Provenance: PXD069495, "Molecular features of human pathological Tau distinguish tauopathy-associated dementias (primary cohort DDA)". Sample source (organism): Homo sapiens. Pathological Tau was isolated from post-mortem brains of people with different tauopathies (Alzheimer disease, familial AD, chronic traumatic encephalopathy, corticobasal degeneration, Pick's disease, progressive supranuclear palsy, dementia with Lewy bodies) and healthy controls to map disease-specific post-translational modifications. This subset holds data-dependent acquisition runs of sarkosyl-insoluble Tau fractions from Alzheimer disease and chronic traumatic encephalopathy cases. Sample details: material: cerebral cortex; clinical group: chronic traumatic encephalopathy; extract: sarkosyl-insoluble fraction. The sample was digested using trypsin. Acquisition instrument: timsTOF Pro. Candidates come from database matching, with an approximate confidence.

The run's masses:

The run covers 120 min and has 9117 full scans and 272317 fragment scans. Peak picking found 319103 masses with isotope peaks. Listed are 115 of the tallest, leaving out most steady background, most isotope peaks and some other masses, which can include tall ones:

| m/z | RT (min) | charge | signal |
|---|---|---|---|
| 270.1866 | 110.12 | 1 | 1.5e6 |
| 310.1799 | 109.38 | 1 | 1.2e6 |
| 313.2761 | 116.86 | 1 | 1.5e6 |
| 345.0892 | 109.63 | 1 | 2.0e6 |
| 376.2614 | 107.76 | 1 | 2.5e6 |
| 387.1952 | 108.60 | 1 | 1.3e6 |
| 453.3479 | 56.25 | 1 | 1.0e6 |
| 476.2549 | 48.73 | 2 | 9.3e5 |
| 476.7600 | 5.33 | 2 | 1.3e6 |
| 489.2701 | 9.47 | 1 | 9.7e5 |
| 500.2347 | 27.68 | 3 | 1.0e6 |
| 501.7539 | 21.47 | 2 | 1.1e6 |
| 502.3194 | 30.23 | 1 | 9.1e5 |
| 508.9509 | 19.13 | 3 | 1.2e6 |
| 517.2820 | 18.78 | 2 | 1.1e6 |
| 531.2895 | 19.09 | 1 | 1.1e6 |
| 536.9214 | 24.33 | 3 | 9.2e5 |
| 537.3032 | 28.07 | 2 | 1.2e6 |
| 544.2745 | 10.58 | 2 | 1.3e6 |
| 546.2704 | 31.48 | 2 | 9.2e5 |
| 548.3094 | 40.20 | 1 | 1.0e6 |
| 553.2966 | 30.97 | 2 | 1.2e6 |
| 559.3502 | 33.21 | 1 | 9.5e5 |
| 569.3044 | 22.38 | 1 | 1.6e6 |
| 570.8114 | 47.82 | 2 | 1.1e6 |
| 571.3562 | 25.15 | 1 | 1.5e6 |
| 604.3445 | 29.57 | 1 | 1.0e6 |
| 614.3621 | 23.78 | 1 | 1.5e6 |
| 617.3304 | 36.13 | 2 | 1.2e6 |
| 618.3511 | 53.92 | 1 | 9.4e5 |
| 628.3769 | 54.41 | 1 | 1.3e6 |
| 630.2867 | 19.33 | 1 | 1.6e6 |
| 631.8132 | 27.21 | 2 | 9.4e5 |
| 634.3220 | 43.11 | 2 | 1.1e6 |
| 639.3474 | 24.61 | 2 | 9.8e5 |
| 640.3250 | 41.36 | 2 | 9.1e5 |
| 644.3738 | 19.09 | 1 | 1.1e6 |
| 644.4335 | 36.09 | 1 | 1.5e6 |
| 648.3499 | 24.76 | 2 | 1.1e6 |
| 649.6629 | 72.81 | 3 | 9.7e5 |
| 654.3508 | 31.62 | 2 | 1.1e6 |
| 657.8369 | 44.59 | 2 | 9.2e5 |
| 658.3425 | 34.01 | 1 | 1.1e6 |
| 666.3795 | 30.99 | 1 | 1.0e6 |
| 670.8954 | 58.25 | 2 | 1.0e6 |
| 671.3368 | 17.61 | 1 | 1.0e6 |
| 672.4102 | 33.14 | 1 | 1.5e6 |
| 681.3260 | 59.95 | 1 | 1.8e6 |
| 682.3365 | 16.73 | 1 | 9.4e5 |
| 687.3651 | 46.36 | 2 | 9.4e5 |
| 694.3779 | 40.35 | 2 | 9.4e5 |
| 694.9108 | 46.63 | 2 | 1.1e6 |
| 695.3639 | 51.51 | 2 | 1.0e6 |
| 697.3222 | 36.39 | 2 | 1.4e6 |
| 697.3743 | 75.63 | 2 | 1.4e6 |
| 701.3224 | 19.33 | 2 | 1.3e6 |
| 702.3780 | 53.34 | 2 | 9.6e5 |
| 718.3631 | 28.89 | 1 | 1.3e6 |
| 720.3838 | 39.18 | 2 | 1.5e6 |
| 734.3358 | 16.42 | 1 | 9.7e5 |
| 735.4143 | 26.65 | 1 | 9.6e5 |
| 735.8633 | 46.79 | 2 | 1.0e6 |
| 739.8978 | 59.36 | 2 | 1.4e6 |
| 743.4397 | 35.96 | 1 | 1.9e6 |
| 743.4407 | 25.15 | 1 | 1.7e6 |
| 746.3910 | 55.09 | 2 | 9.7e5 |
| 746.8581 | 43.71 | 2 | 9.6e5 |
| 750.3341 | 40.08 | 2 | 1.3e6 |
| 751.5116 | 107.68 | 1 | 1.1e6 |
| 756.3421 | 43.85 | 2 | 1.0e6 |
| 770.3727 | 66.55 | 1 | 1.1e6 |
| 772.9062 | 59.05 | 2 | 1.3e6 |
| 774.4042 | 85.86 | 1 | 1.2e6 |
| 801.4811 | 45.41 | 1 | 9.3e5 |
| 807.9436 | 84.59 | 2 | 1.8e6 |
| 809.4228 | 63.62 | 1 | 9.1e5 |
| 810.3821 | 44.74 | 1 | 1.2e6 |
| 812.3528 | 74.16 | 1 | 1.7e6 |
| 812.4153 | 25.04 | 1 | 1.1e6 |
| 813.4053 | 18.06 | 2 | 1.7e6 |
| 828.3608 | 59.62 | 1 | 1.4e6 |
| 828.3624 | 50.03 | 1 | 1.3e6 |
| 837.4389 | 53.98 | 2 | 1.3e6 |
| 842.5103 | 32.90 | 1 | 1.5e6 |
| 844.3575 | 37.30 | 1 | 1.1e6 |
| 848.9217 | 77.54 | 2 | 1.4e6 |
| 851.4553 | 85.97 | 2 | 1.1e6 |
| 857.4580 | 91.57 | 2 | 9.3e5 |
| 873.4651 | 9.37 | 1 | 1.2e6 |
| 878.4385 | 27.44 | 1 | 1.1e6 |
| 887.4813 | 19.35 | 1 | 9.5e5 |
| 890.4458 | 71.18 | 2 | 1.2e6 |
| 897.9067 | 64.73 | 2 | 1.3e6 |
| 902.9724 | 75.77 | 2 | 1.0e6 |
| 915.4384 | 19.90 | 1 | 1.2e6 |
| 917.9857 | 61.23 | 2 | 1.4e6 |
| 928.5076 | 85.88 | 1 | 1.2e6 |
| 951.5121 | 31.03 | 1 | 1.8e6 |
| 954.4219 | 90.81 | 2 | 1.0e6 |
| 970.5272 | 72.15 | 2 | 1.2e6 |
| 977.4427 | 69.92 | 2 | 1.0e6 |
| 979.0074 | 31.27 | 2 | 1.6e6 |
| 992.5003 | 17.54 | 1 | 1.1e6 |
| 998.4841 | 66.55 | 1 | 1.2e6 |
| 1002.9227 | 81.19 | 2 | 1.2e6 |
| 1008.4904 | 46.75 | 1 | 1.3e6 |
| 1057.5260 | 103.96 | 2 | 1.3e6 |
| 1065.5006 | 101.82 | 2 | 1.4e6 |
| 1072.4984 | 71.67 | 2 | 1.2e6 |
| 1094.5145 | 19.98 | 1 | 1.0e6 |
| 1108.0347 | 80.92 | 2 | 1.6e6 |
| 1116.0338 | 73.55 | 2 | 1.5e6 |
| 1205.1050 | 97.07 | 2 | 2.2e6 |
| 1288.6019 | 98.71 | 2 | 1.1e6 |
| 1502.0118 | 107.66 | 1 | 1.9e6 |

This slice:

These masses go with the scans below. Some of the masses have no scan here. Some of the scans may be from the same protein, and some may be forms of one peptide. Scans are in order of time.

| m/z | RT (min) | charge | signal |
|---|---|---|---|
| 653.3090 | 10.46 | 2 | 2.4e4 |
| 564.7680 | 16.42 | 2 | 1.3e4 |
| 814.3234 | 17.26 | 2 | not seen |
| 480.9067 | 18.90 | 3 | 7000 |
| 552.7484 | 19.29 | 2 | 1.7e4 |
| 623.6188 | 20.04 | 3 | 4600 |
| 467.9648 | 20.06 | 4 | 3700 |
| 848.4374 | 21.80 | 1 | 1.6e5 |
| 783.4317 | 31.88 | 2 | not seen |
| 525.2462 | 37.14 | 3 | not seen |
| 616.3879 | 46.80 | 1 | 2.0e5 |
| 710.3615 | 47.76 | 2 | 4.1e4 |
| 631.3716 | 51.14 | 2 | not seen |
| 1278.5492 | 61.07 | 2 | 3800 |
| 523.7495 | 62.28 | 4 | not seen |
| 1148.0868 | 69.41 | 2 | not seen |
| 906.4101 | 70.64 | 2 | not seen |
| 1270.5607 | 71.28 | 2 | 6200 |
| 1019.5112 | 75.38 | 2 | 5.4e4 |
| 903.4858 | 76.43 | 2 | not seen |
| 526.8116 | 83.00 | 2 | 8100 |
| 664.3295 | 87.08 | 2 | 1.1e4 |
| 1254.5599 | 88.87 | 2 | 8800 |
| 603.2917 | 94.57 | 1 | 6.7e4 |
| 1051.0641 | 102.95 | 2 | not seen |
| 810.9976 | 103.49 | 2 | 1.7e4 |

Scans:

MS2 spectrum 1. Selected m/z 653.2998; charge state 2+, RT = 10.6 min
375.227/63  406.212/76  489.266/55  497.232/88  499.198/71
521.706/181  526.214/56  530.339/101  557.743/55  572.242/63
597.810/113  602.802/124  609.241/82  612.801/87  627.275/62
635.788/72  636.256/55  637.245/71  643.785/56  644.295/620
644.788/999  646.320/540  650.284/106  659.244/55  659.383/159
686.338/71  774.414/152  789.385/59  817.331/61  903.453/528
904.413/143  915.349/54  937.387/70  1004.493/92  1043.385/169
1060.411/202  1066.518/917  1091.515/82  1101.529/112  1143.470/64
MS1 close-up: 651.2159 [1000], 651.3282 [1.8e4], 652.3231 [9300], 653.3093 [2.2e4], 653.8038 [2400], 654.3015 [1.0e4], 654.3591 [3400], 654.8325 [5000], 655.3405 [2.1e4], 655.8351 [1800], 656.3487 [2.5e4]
Assignment: QC(+71.04)VDHYNEVK, very strong
Identified fragments: y3 (375.227), y4 (489.266), b4-H2O (499.198), b8-H2O 2+ (521.706), b5-H2O (636.256), b5-NH3 (637.245), precursor-H2O 2+ (644.295), precursor-NH3 2+ (644.788), y6 (789.385), b6 (817.331), y7 (904.413), b8-NH3 (1043.385), b8 (1060.411)

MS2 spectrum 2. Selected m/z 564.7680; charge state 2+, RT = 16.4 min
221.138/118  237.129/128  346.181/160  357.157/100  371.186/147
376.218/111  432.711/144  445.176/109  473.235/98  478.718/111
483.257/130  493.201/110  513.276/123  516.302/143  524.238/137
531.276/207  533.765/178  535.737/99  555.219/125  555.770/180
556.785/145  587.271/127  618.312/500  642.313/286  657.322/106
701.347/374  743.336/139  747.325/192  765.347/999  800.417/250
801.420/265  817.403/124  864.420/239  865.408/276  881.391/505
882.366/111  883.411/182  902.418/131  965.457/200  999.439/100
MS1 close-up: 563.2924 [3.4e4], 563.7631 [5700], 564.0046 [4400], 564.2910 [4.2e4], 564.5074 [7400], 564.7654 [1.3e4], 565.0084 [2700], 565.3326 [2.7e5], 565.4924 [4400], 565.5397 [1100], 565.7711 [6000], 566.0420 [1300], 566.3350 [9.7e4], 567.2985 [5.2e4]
Assignment: YTVM(+15.99)SGTPEK, very strong
Identified fragments: b3-H2O (346.181), y8 2+ (432.711), y5-H2O (513.276), y5 (531.276), precursor-H2O 2+ (555.770), y6 (618.312), y7-CH4SO (701.347), y7-H2O (747.325), y7 (765.347), y8-CH4SO (800.417), y8 (864.420), y9 (965.457)

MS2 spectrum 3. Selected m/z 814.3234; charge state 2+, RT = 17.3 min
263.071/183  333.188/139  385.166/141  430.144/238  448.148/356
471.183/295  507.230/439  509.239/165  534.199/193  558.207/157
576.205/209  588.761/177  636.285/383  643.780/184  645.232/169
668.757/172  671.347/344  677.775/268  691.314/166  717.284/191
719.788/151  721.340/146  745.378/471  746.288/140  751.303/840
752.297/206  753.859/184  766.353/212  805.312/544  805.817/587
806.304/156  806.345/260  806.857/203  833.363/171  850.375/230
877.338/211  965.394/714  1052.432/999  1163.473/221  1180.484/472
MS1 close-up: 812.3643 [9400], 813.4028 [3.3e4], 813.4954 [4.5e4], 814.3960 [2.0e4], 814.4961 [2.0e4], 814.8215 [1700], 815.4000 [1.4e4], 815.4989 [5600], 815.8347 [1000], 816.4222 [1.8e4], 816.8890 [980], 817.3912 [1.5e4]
Assignment: GDTC(+71.04)QSDVDEC(+71.04)SAR, very strong
Identified fragments: y3 (333.188), b4-H2O (430.144), b4 (448.148), y4 (507.230), b5-H2O (558.207), b5 (576.205), y5 (636.285), b6-H2O (645.232), y11-H2O 2+ (668.757), y11 2+ (677.775), y12-NH3 2+ (719.788), y6 (751.303), precursor-H2O 2+ (805.312), precursor-NH3 2+ (805.817), y7 (850.375), b8 (877.338), y8 (965.394), y9 (1052.432), y10-NH3 (1163.473), y10 (1180.484)

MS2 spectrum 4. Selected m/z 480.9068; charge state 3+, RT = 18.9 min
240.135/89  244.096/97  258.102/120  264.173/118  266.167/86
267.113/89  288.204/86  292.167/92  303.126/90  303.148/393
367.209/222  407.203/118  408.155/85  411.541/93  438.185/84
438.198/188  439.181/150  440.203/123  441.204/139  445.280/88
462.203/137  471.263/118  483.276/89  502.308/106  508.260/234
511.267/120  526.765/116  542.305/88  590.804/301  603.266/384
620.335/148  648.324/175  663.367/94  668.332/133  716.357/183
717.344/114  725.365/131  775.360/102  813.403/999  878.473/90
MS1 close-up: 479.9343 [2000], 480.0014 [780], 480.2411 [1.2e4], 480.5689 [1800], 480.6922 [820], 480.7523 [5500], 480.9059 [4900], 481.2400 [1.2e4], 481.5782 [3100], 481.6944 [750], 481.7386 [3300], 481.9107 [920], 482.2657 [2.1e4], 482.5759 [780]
Assignment: DQQQKPLYHHF, very strong
Identified fragments: b2 (244.096), y2 (303.148), y6 2+ (407.203), y3 (440.203), internal PLYH (511.267), y8-NH3 2+ (526.765), y9-NH3 2+ (590.804), y4 (603.266), internal PLYHH (648.324), y5 (716.357), b6 (725.365), y6 (813.403)

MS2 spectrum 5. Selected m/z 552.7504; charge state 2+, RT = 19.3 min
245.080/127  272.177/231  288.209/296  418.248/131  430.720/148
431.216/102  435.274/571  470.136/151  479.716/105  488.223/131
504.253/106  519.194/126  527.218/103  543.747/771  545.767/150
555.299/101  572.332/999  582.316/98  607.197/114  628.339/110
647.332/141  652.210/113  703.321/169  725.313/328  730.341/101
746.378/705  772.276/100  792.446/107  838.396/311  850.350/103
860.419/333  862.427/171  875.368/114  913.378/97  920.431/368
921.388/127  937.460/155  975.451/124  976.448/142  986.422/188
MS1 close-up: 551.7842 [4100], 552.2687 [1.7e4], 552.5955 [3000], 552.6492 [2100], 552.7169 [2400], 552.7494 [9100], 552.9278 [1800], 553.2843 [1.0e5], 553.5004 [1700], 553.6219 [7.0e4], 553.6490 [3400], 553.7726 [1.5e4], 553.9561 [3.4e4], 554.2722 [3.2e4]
Assignment: EDNC(+71.04)HFLR, very strong
Identified fragments: b2 (245.080), y3-NH3 (418.248), y6 2+ (430.720), y3 (435.274), y7-NH3 2+ (479.716), y7 2+ (488.223), precursor-H2O 2+ (543.747), y4-NH3 (555.299), y4 (572.332), b5-H2O (652.210), y5 (746.378), y6 (860.419), y7 (975.451), y7 isotope (976.448)

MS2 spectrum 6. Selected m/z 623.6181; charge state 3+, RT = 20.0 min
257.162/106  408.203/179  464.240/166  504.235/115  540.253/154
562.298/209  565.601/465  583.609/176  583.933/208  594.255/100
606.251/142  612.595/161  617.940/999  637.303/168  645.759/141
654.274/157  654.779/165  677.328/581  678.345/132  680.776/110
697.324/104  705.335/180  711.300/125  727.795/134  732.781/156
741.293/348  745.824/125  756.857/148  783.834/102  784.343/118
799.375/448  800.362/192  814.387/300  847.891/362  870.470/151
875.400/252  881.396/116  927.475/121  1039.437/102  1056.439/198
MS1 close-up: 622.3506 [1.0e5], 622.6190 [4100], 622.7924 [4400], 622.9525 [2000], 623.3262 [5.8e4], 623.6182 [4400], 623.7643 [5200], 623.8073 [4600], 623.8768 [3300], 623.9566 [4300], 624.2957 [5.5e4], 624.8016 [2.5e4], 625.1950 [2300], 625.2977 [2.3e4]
Assignment: C(+71.04)PSTHSEELHDC(+71.04)IQK, very strong
Identified fragments: y2-H2O (257.162), y7 2+ (464.240), y12 3+ (504.235), y4 (562.298), y14 3+ (565.601), precursor-NH3 3+ (617.940), b11 2+ (654.274), b11 2+ isotope (654.779), y5 (677.328), y11 2+ (705.335), b12 2+ (741.293), y13 2+ (799.375), y6 (814.387), y14 2+ (847.891), y7 (927.475)

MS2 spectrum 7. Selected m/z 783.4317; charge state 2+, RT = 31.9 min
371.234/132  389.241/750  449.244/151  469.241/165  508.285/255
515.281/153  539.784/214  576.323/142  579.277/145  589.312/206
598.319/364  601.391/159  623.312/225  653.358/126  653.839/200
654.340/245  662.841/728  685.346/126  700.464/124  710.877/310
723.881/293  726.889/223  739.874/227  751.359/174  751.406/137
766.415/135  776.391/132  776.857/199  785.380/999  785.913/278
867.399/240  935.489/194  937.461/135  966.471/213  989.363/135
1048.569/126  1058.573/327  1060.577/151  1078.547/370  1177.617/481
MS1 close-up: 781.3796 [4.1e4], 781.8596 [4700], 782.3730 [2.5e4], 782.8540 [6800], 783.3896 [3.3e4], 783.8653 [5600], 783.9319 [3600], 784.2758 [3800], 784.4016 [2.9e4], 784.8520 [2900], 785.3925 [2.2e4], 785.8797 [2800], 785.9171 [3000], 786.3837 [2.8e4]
Assignment: LKEHDQDVLVLEK, very strong
Identified fragments: b3 (371.234), y3 (389.241), b4 (508.285), b9 2+ (539.784), b10 2+ (589.312), y10 2+ (598.319), y5 (601.391), b5 (623.312), y11-H2O 2+ (653.839), y11-H2O 2+ isotope (654.340), y11 2+ (662.841), y6 (700.464), y12 2+ (726.889), y9 (1058.573), b9 (1078.547), b10 (1177.617)

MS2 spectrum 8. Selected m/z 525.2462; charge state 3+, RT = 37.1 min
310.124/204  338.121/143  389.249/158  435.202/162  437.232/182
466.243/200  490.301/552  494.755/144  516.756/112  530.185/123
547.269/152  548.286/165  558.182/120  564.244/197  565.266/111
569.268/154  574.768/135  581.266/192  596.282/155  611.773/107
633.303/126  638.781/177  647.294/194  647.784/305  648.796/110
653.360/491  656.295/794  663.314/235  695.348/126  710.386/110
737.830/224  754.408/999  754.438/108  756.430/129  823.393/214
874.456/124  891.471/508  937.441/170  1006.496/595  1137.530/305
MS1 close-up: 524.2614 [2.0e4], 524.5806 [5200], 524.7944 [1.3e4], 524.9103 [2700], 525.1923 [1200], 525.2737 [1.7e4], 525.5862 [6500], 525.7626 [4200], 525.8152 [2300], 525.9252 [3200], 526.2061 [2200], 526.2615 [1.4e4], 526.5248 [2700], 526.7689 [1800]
Assignment: VYC(+71.04)MDHTYTTIR, very strong
Identified fragments: y3 (389.249), y7-H2O 2+ (437.232), y4 (490.301), y8-H2O 2+ (494.755), internal C(+71.04)MDH (558.182), y9 2+ (569.268), y10-H2O 2+ (647.294), y10-NH3 2+ (647.784), y5 (653.360), y10 2+ (656.295), y11 2+ (737.830), y6 (754.408), y7-NH3 (874.456), y7 (891.471), y8 (1006.496), y9 (1137.530)

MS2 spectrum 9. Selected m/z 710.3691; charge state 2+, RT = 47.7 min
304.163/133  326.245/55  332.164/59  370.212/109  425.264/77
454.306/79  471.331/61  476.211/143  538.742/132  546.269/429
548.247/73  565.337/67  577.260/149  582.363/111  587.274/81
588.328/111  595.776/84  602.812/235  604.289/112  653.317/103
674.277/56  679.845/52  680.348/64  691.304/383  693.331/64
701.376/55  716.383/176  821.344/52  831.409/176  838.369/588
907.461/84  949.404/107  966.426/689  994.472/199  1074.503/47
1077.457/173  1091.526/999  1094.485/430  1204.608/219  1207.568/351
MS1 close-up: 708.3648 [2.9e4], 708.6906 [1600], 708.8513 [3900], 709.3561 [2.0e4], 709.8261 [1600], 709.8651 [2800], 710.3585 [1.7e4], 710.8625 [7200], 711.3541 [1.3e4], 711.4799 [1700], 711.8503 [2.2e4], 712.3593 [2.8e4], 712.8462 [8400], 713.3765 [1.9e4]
Assignment: VLLQQFNTGDER, very strong
Identified fragments: y2 (304.163), b3 (326.245), internal LQQ (370.212), b4 (454.306), y4 (476.211), y9-H2O 2+ (538.742), b5-NH3 (565.337), y5 (577.260), b5 (582.363), y10-NH3 2+ (595.776), y10 2+ (604.289), y6-NH3 (674.277), y6 (691.304), y7-NH3 (821.344), y7 (838.369), y8-NH3 (949.404), y8 (966.426), y9-NH3 (1077.457), y9 (1094.485), y10 (1207.568)

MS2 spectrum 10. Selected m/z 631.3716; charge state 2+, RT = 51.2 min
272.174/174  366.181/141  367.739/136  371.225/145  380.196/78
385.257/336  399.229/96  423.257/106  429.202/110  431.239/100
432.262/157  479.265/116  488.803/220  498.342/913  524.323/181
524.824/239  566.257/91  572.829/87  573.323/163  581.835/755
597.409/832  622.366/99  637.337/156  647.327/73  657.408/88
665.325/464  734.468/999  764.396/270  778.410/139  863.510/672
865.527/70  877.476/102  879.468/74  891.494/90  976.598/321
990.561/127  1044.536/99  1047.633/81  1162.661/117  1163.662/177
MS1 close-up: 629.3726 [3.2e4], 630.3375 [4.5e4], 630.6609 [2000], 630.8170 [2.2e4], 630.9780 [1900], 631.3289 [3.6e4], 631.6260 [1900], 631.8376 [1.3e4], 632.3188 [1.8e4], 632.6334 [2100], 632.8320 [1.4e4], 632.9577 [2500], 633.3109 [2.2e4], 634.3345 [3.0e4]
Assignment: VPGERQPLLPR, strong
Identified fragments: y2 (272.174), y3 (385.257), y4 (498.342), y10-H2O 2+ (572.829), y10-NH3 2+ (573.323), y10 2+ (581.835), precursor-H2O 2+ (622.366), b7 (764.396), b8 (877.476), b9 (990.561), y10 (1162.661)

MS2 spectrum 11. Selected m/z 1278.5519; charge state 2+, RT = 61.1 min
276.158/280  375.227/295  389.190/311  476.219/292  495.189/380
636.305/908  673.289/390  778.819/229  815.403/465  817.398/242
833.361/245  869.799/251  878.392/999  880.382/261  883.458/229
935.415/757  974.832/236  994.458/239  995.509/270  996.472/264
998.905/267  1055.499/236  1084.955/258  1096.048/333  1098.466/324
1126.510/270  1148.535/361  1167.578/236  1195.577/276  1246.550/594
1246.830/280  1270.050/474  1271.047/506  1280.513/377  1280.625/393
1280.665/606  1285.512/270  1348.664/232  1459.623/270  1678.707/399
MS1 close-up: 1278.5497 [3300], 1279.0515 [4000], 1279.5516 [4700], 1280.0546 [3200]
Assignment: IM(+15.99)QSSSEVGYDAM(+31.99)AGDFVNMVEK, very weak; or IM(+15.99)QSSSEVGYDAMAGDFVNM(+31.99)VEK, very weak
The fragments leave the site open.
Identified fragments under the best match: y2 (276.158), y3 (375.227), b3 (389.190), b4 (476.219), b8 (878.392), y16-H2O 2+ (880.382), b9 (935.415), b10 (1098.466), precursor-CH4SO 2+ (1246.550), precursor-NH3 2+ (1270.050), y15 (1678.707)

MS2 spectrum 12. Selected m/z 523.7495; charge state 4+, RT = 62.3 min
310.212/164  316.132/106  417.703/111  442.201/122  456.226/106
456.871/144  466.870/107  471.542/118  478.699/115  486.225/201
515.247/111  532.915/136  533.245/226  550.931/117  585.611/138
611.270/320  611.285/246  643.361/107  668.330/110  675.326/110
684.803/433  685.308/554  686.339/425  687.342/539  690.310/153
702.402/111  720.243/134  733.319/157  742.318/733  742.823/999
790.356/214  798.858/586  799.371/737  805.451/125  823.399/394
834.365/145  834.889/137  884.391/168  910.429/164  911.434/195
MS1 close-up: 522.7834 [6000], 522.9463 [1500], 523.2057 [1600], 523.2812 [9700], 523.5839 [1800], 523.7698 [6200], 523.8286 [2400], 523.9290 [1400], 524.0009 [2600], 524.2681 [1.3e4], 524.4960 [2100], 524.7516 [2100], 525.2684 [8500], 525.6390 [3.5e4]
Assignment: (-17.03)-QIISALDFC(+71.04)HSHSIC(+71.04)HR, very strong
Identified fragments: a3 (310.212), y10 3+ (456.871), y3 (486.225), y8-H2O 2+ (515.247), y12 3+ (532.915), y12 3+ isotope (533.245), y9 2+ (611.270), y5-H2O (668.330), y10 2+ (684.803), y10 2+ isotope (685.308), y5 (686.339), y11-H2O 2+ (733.319), y11 2+ (742.318), y11 2+ isotope (742.823), y12-NH3 2+ (790.356), y12 2+ (798.858), y6 (823.399), y7 (910.429)

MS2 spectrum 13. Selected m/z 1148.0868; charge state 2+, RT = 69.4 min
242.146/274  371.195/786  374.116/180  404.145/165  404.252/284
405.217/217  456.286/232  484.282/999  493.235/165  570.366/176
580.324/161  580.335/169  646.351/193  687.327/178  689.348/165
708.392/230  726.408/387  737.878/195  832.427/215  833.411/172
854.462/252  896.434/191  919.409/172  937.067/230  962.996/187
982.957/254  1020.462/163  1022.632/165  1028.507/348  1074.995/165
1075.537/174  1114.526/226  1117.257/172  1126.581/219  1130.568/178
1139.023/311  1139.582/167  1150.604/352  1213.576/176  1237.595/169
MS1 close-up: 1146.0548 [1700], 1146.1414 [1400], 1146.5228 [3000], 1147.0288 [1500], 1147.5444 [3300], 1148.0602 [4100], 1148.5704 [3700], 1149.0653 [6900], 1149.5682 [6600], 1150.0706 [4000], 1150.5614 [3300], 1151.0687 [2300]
Assignment: IQEIIEQLDVTTSEYEKEK, strong
Identified fragments: b2 (242.146), b3 (371.195), y3 (404.252), a4 (456.286), b4 (484.282), b5-NH3 (580.335), b6-H2O (708.392), b6 (726.408), b7 (854.462), y16 2+ (962.996), y9 (1114.526), precursor-NH3 2+ (1139.582), y10 (1213.576)

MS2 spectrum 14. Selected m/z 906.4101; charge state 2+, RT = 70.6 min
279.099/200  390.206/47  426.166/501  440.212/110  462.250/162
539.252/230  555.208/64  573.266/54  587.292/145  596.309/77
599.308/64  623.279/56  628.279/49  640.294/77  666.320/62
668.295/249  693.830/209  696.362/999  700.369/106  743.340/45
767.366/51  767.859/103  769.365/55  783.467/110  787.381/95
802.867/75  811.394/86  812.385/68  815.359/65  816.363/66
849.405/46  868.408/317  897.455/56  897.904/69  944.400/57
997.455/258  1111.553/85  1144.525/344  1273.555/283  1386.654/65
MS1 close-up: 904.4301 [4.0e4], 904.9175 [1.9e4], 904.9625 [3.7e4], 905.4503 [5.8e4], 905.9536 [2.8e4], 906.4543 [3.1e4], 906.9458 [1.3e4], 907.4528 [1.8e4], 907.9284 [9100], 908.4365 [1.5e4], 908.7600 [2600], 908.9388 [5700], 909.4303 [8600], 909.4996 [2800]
Assignment: DYFLEFEGDPHC(+71.04)LR, very strong
Identified fragments: b2 (279.099), internal FLE (390.206), b3 (426.166), y3 (462.250), b4 (539.252), y4 (599.308), y10-H2O 2+ (628.279), b5 (668.295), y11 2+ (693.830), y5 (696.362), y12 2+ (767.366), y6 (811.394), b6 (815.359), b6 isotope (816.363), y7 (868.408), precursor-NH3 2+ (897.904), b7 (944.400), y8 (997.455), y9 (1144.525), y10 (1273.555), y11 (1386.654)

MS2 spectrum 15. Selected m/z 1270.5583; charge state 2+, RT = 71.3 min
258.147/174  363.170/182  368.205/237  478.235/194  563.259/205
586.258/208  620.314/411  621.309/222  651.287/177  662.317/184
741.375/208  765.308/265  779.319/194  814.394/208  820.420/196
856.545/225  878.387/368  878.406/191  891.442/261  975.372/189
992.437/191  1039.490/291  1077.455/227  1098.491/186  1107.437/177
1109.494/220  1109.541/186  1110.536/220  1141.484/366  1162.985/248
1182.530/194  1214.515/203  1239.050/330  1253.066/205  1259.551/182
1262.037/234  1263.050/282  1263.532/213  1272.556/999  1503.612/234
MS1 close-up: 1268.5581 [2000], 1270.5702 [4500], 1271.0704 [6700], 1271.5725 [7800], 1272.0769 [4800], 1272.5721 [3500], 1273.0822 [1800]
Assignment: IM(+15.99)QSSSEVGYDAM(+15.99)AGDFVNMVEK, strong
Identified fragments: y2-H2O (258.147), b5 (563.259), y5 (620.314), b7 (779.319), b8 (878.387), b10 (1098.491), y10 (1109.541), y10 isotope (1110.536), precursor-NH3 2+ (1262.037)

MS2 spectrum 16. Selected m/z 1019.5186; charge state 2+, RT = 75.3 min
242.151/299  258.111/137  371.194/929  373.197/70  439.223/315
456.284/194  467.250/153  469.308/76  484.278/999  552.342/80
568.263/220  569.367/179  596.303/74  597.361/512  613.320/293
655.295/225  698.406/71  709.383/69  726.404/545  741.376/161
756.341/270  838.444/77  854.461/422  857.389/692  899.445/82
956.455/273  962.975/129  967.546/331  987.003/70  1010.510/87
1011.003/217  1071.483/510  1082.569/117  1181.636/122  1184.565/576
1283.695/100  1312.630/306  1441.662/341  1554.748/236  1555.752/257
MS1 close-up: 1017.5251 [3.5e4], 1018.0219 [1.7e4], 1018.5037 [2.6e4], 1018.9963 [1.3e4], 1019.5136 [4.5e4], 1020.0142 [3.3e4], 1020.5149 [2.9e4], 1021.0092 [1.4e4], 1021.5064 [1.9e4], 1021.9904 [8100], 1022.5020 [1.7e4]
Against scan 13, this peptide measures about 257.14 Da lighter. Shared peaks include that scan's b2, b3, b4, b6 and b7. Shifted by that mass: that scan's y9 to 857.389 (y7 here), y10 to 956.455 (y8 here).
Assignment: IQEIIEQLDVTTSEYEK, very strong
Identified fragments: b2 (242.151), b3 (371.194), y3 (439.223), a4 (456.284), b4-NH3 (467.250), b4 (484.278), y4 (568.263), a5 (569.367), b5 (597.361), y5 (655.295), a6 (698.406), b6-NH3 (709.383), b6 (726.404), y6 (756.341), b7 (854.461), y7 (857.389), y8 (956.455), y16 2+ (962.975), b8 (967.546), precursor-H2O 2+ (1010.510), precursor-NH3 2+ (1011.003), y9 (1071.483), b9 (1082.569), b10 (1181.636), y10 (1184.565), y11 (1312.630), y12 (1441.662), y13 (1554.748), y13 isotope (1555.752)

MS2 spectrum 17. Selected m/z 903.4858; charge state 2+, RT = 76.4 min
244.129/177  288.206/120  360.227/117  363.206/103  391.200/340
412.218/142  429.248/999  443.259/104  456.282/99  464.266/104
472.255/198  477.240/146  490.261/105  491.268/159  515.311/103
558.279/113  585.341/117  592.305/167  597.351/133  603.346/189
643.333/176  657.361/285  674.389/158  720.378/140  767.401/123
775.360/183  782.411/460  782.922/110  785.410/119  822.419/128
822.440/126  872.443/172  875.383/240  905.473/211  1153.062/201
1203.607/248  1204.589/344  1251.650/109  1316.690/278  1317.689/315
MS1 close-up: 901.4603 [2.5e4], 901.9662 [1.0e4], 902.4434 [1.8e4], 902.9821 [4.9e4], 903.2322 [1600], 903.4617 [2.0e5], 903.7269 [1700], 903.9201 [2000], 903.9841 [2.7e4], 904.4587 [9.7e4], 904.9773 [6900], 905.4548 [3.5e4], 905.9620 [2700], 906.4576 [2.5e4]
Assignment: TAAFVLAM(+15.99)LSQVEPANK, very strong
Identified fragments: b3 (244.129), internal FVL (360.227), a4 (363.206), b4 (391.200), y4-NH3 (412.218), y4 (429.248), b5-H2O (472.255), b5 (490.261), y5 (558.279), b6-H2O (585.341), b6 (603.346), y6 (657.361), b7 (674.389), y7-H2O (767.401), y7 (785.410), y8 (872.443), y11 (1203.607), y12 (1316.690), y12 isotope (1317.689)

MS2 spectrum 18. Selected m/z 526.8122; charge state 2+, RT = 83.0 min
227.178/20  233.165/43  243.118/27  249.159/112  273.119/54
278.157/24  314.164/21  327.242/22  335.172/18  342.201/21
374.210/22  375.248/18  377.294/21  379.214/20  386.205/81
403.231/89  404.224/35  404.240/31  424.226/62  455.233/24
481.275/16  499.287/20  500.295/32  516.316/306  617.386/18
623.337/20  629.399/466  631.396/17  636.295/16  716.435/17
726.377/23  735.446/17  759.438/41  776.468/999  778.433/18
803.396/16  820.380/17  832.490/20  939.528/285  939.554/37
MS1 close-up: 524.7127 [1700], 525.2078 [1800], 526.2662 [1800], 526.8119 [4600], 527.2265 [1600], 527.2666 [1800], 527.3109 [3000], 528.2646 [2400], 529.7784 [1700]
Assignment: IYFLLLDR, very strong
Identified fragments: internal LL (227.178), a2 (249.159), y2-NH3 (273.119), internal LLD (342.201), y3-NH3 (386.205), y3 (403.231), b3 (424.226), y4-NH3 (499.287), y4 (516.316), y5 (629.399), y6-NH3 (759.438), y6 (776.468), y7 (939.528)

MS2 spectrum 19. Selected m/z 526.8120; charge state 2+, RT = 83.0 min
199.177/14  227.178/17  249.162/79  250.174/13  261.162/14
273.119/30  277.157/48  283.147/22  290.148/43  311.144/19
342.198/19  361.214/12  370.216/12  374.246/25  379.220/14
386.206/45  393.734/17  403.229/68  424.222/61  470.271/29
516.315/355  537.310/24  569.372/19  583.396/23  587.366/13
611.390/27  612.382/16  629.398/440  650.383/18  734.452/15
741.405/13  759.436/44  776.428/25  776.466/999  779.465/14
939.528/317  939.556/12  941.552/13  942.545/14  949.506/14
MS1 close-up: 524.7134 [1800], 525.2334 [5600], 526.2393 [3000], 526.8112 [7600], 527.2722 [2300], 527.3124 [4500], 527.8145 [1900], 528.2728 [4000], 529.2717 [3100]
The same precursor as scan 18 and at about the same time. Recurring here: scan 18's b3, y3, y4, y5, y6 and y7.
Assignment: IYFLLLDR, very strong
Identified fragments: a2 (249.162), internal FL (261.162), y2-NH3 (273.119), b2 (277.157), y2 (290.148), internal FLL (374.246), y3-NH3 (386.206), y3 (403.229), b3 (424.222), y7 2+ (470.271), y4 (516.315), b4 (537.310), y5-H2O (611.390), y5-NH3 (612.382), y5 (629.398), b5 (650.383), y6-NH3 (759.436), y6 (776.466), y7 (939.528)

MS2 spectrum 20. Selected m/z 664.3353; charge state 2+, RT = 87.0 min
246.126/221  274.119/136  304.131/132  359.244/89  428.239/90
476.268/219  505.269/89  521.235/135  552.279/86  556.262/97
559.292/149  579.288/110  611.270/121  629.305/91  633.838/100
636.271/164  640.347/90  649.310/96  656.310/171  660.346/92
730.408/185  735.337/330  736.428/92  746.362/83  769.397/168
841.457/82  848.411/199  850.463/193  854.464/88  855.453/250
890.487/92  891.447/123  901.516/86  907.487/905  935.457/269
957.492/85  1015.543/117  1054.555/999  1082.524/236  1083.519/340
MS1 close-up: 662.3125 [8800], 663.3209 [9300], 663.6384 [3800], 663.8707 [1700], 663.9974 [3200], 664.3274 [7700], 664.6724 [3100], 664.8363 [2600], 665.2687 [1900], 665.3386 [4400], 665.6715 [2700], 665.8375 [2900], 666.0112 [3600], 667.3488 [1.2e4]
Assignment: SWFGNFISLEK, very strong
Identified fragments: a2 (246.126), b2 (274.119), y4 (476.268), y6 (736.428), y7 (850.463), y8 (907.487), y9 (1054.555)

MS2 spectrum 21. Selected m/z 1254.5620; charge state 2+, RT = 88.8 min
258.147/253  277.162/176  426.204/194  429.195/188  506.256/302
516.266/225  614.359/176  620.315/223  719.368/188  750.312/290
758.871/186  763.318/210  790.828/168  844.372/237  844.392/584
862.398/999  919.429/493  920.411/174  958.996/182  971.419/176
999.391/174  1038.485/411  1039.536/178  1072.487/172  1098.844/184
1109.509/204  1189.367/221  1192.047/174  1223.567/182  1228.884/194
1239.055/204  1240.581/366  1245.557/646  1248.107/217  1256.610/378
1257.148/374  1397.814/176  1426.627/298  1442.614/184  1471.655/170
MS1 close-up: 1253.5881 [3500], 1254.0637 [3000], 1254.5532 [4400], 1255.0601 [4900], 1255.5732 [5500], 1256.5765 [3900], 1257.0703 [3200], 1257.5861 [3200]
Assignment: IMQSSSEVGYDAMAGDFVNMVEK, strong
Identified fragments: y2-H2O (258.147), y4 (506.256), y5 (620.315), y6 (719.368), b7 (763.318), b8-H2O (844.392), b8 (862.398), b9 (919.429), y9 (1038.485), y10 (1109.509), y11-NH3 (1223.567), y11 (1240.581), precursor-H2O 2+ (1245.557), y13 (1426.627)

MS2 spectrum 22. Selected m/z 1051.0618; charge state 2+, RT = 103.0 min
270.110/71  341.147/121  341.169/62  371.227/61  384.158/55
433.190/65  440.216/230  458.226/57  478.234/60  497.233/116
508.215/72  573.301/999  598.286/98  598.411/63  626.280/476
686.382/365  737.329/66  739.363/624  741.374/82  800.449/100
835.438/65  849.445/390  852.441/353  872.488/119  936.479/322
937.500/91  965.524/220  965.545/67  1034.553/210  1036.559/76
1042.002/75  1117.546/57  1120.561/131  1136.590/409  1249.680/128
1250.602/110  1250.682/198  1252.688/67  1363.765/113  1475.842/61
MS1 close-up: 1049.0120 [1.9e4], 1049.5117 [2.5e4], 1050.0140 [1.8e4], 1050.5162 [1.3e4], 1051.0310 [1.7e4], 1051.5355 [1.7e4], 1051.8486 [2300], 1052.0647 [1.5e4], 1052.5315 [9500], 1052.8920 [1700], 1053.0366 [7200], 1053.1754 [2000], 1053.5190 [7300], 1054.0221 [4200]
Assignment: SAGVQQPALLRDRSLGSAM(+15.99)K, weak
Identified fragments: b8 (739.363), b9-NH3 (835.438), b9 (852.441), b10 (965.545), y10 (1136.590), y11 (1249.680)

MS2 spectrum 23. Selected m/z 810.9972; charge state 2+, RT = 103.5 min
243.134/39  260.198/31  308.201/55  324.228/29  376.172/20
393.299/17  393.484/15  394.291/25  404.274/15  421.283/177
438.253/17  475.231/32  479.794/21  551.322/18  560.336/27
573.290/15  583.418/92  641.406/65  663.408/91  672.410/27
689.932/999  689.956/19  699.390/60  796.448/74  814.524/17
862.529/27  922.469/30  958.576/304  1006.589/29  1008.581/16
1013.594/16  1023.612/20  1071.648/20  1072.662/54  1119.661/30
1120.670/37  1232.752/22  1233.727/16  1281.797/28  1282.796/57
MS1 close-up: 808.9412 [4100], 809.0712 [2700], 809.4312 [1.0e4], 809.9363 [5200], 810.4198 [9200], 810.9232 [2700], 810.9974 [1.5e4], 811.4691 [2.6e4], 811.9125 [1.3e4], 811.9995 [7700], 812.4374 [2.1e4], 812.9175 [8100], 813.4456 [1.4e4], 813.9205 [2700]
Assignment: LEPPLIPFMPLLIK, strong
Identified fragments: b2 (243.134), y2 (260.198), internal PLI (324.228), internal PFM (376.172), internal PPLI (421.283), y8 2+ (479.794), y5 (583.418), y11 2+ (641.406), b6 (663.408), y12 2+ (689.932), internal PLIPFM (699.390), y8 (958.576), y9 (1071.648), y11 (1281.797)

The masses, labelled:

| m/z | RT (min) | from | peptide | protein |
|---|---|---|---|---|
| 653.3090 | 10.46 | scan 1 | QC(+71.04)VDHYNEVK | NDUFA10 |
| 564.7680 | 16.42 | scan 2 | YTVM(+15.99)SGTPEK | RAPGEF4 (or a close relative) |
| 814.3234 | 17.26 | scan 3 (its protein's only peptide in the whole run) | GDTC(+71.04)QSDVDEC(+71.04)SAR | EGFL7 (rests on one peptide) |
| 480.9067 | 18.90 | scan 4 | DQQQKPLYHHF | GNA13 |
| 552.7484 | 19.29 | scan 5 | EDNC(+71.04)HFLR | RAPGEF4 (or a close relative) |
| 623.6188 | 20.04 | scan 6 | C(+71.04)PSTHSEELHDC(+71.04)IQK | GCLM |
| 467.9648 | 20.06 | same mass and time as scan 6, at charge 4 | C(+71.04)PSTHSEELHDC(+71.04)IQK | GCLM |
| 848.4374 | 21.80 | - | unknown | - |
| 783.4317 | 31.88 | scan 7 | LKEHDQDVLVLEK | RAPGEF4 |
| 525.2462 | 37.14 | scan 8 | VYC(+71.04)MDHTYTTIR | RAPGEF4 |
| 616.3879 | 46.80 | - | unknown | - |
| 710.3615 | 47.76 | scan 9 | VLLQQFNTGDER | RAPGEF4 |
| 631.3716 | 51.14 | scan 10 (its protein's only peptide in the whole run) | VPGERQPLLPR | SLC15A3 (rests on one peptide) |
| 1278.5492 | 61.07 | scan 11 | IM(+15.99)QSSSEVGYDAM(+31.99)AGDFVNMVEK (only a guess) | HSPD1, if the peptide is right |
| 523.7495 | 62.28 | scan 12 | (-17.03)-QIISALDFC(+71.04)HSHSIC(+71.04)HR | BRSK2 |
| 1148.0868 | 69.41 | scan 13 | IQEIIEQLDVTTSEYEKEK | HSPD1 |
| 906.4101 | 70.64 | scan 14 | DYFLEFEGDPHC(+71.04)LR | GNA13 |
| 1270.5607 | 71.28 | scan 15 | IM(+15.99)QSSSEVGYDAM(+15.99)AGDFVNMVEK | HSPD1 |
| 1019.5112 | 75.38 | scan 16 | IQEIIEQLDVTTSEYEK | HSPD1 |
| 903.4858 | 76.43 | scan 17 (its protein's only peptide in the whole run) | TAAFVLAM(+15.99)LSQVEPANK | DDX19B (rests on one peptide) |
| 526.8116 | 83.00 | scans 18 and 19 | IYFLLLDR | BRSK2 |
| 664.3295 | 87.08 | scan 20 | SWFGNFISLEK | BRSK2 |
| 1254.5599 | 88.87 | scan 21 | IMQSSSEVGYDAMAGDFVNMVEK | HSPD1 |
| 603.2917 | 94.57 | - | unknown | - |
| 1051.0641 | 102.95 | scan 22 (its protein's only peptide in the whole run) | SAGVQQPALLRDRSLGSAM(+15.99)K (only a guess) | ZNF536, if the peptide is right (rests on one peptide) |
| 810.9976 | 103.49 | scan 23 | LEPPLIPFMPLLIK | RAPGEF4 |

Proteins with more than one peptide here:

- Scans 2, 5, 7, 8, 9 and 23: 6 peptides of Rap guanine nucleotide exchange factor 4 (RAPGEF4, Q8WZA2). These scans cover residues 440-447, 467-479, 498-507, 646-657, 674-685 and 916-929 of its 1011 residues. 2 of the peptides could also come from a close relative.
- Scans 4 and 14: 2 peptides of Guanine nucleotide-binding protein subunit alpha-13 (GNA13, Q14344). These scans cover residues 307-320 and 336-346 of its 377 residues.
- Scans 12, 18, 19 and 20: 3 peptides of Serine/threonine-protein kinase BRSK2 (BRSK2, Q8IWQ3). These scans cover residues 124-140, 333-340 and 520-530 of its 736 residues.
- Scans 13, 15, 16 and 21: 3 peptides of 60 kDa heat shock protein, mitochondrial (HSPD1, P10809). These scans cover residues 371-389 and 494-516 of its 573 residues. Scan 11 may belong here too.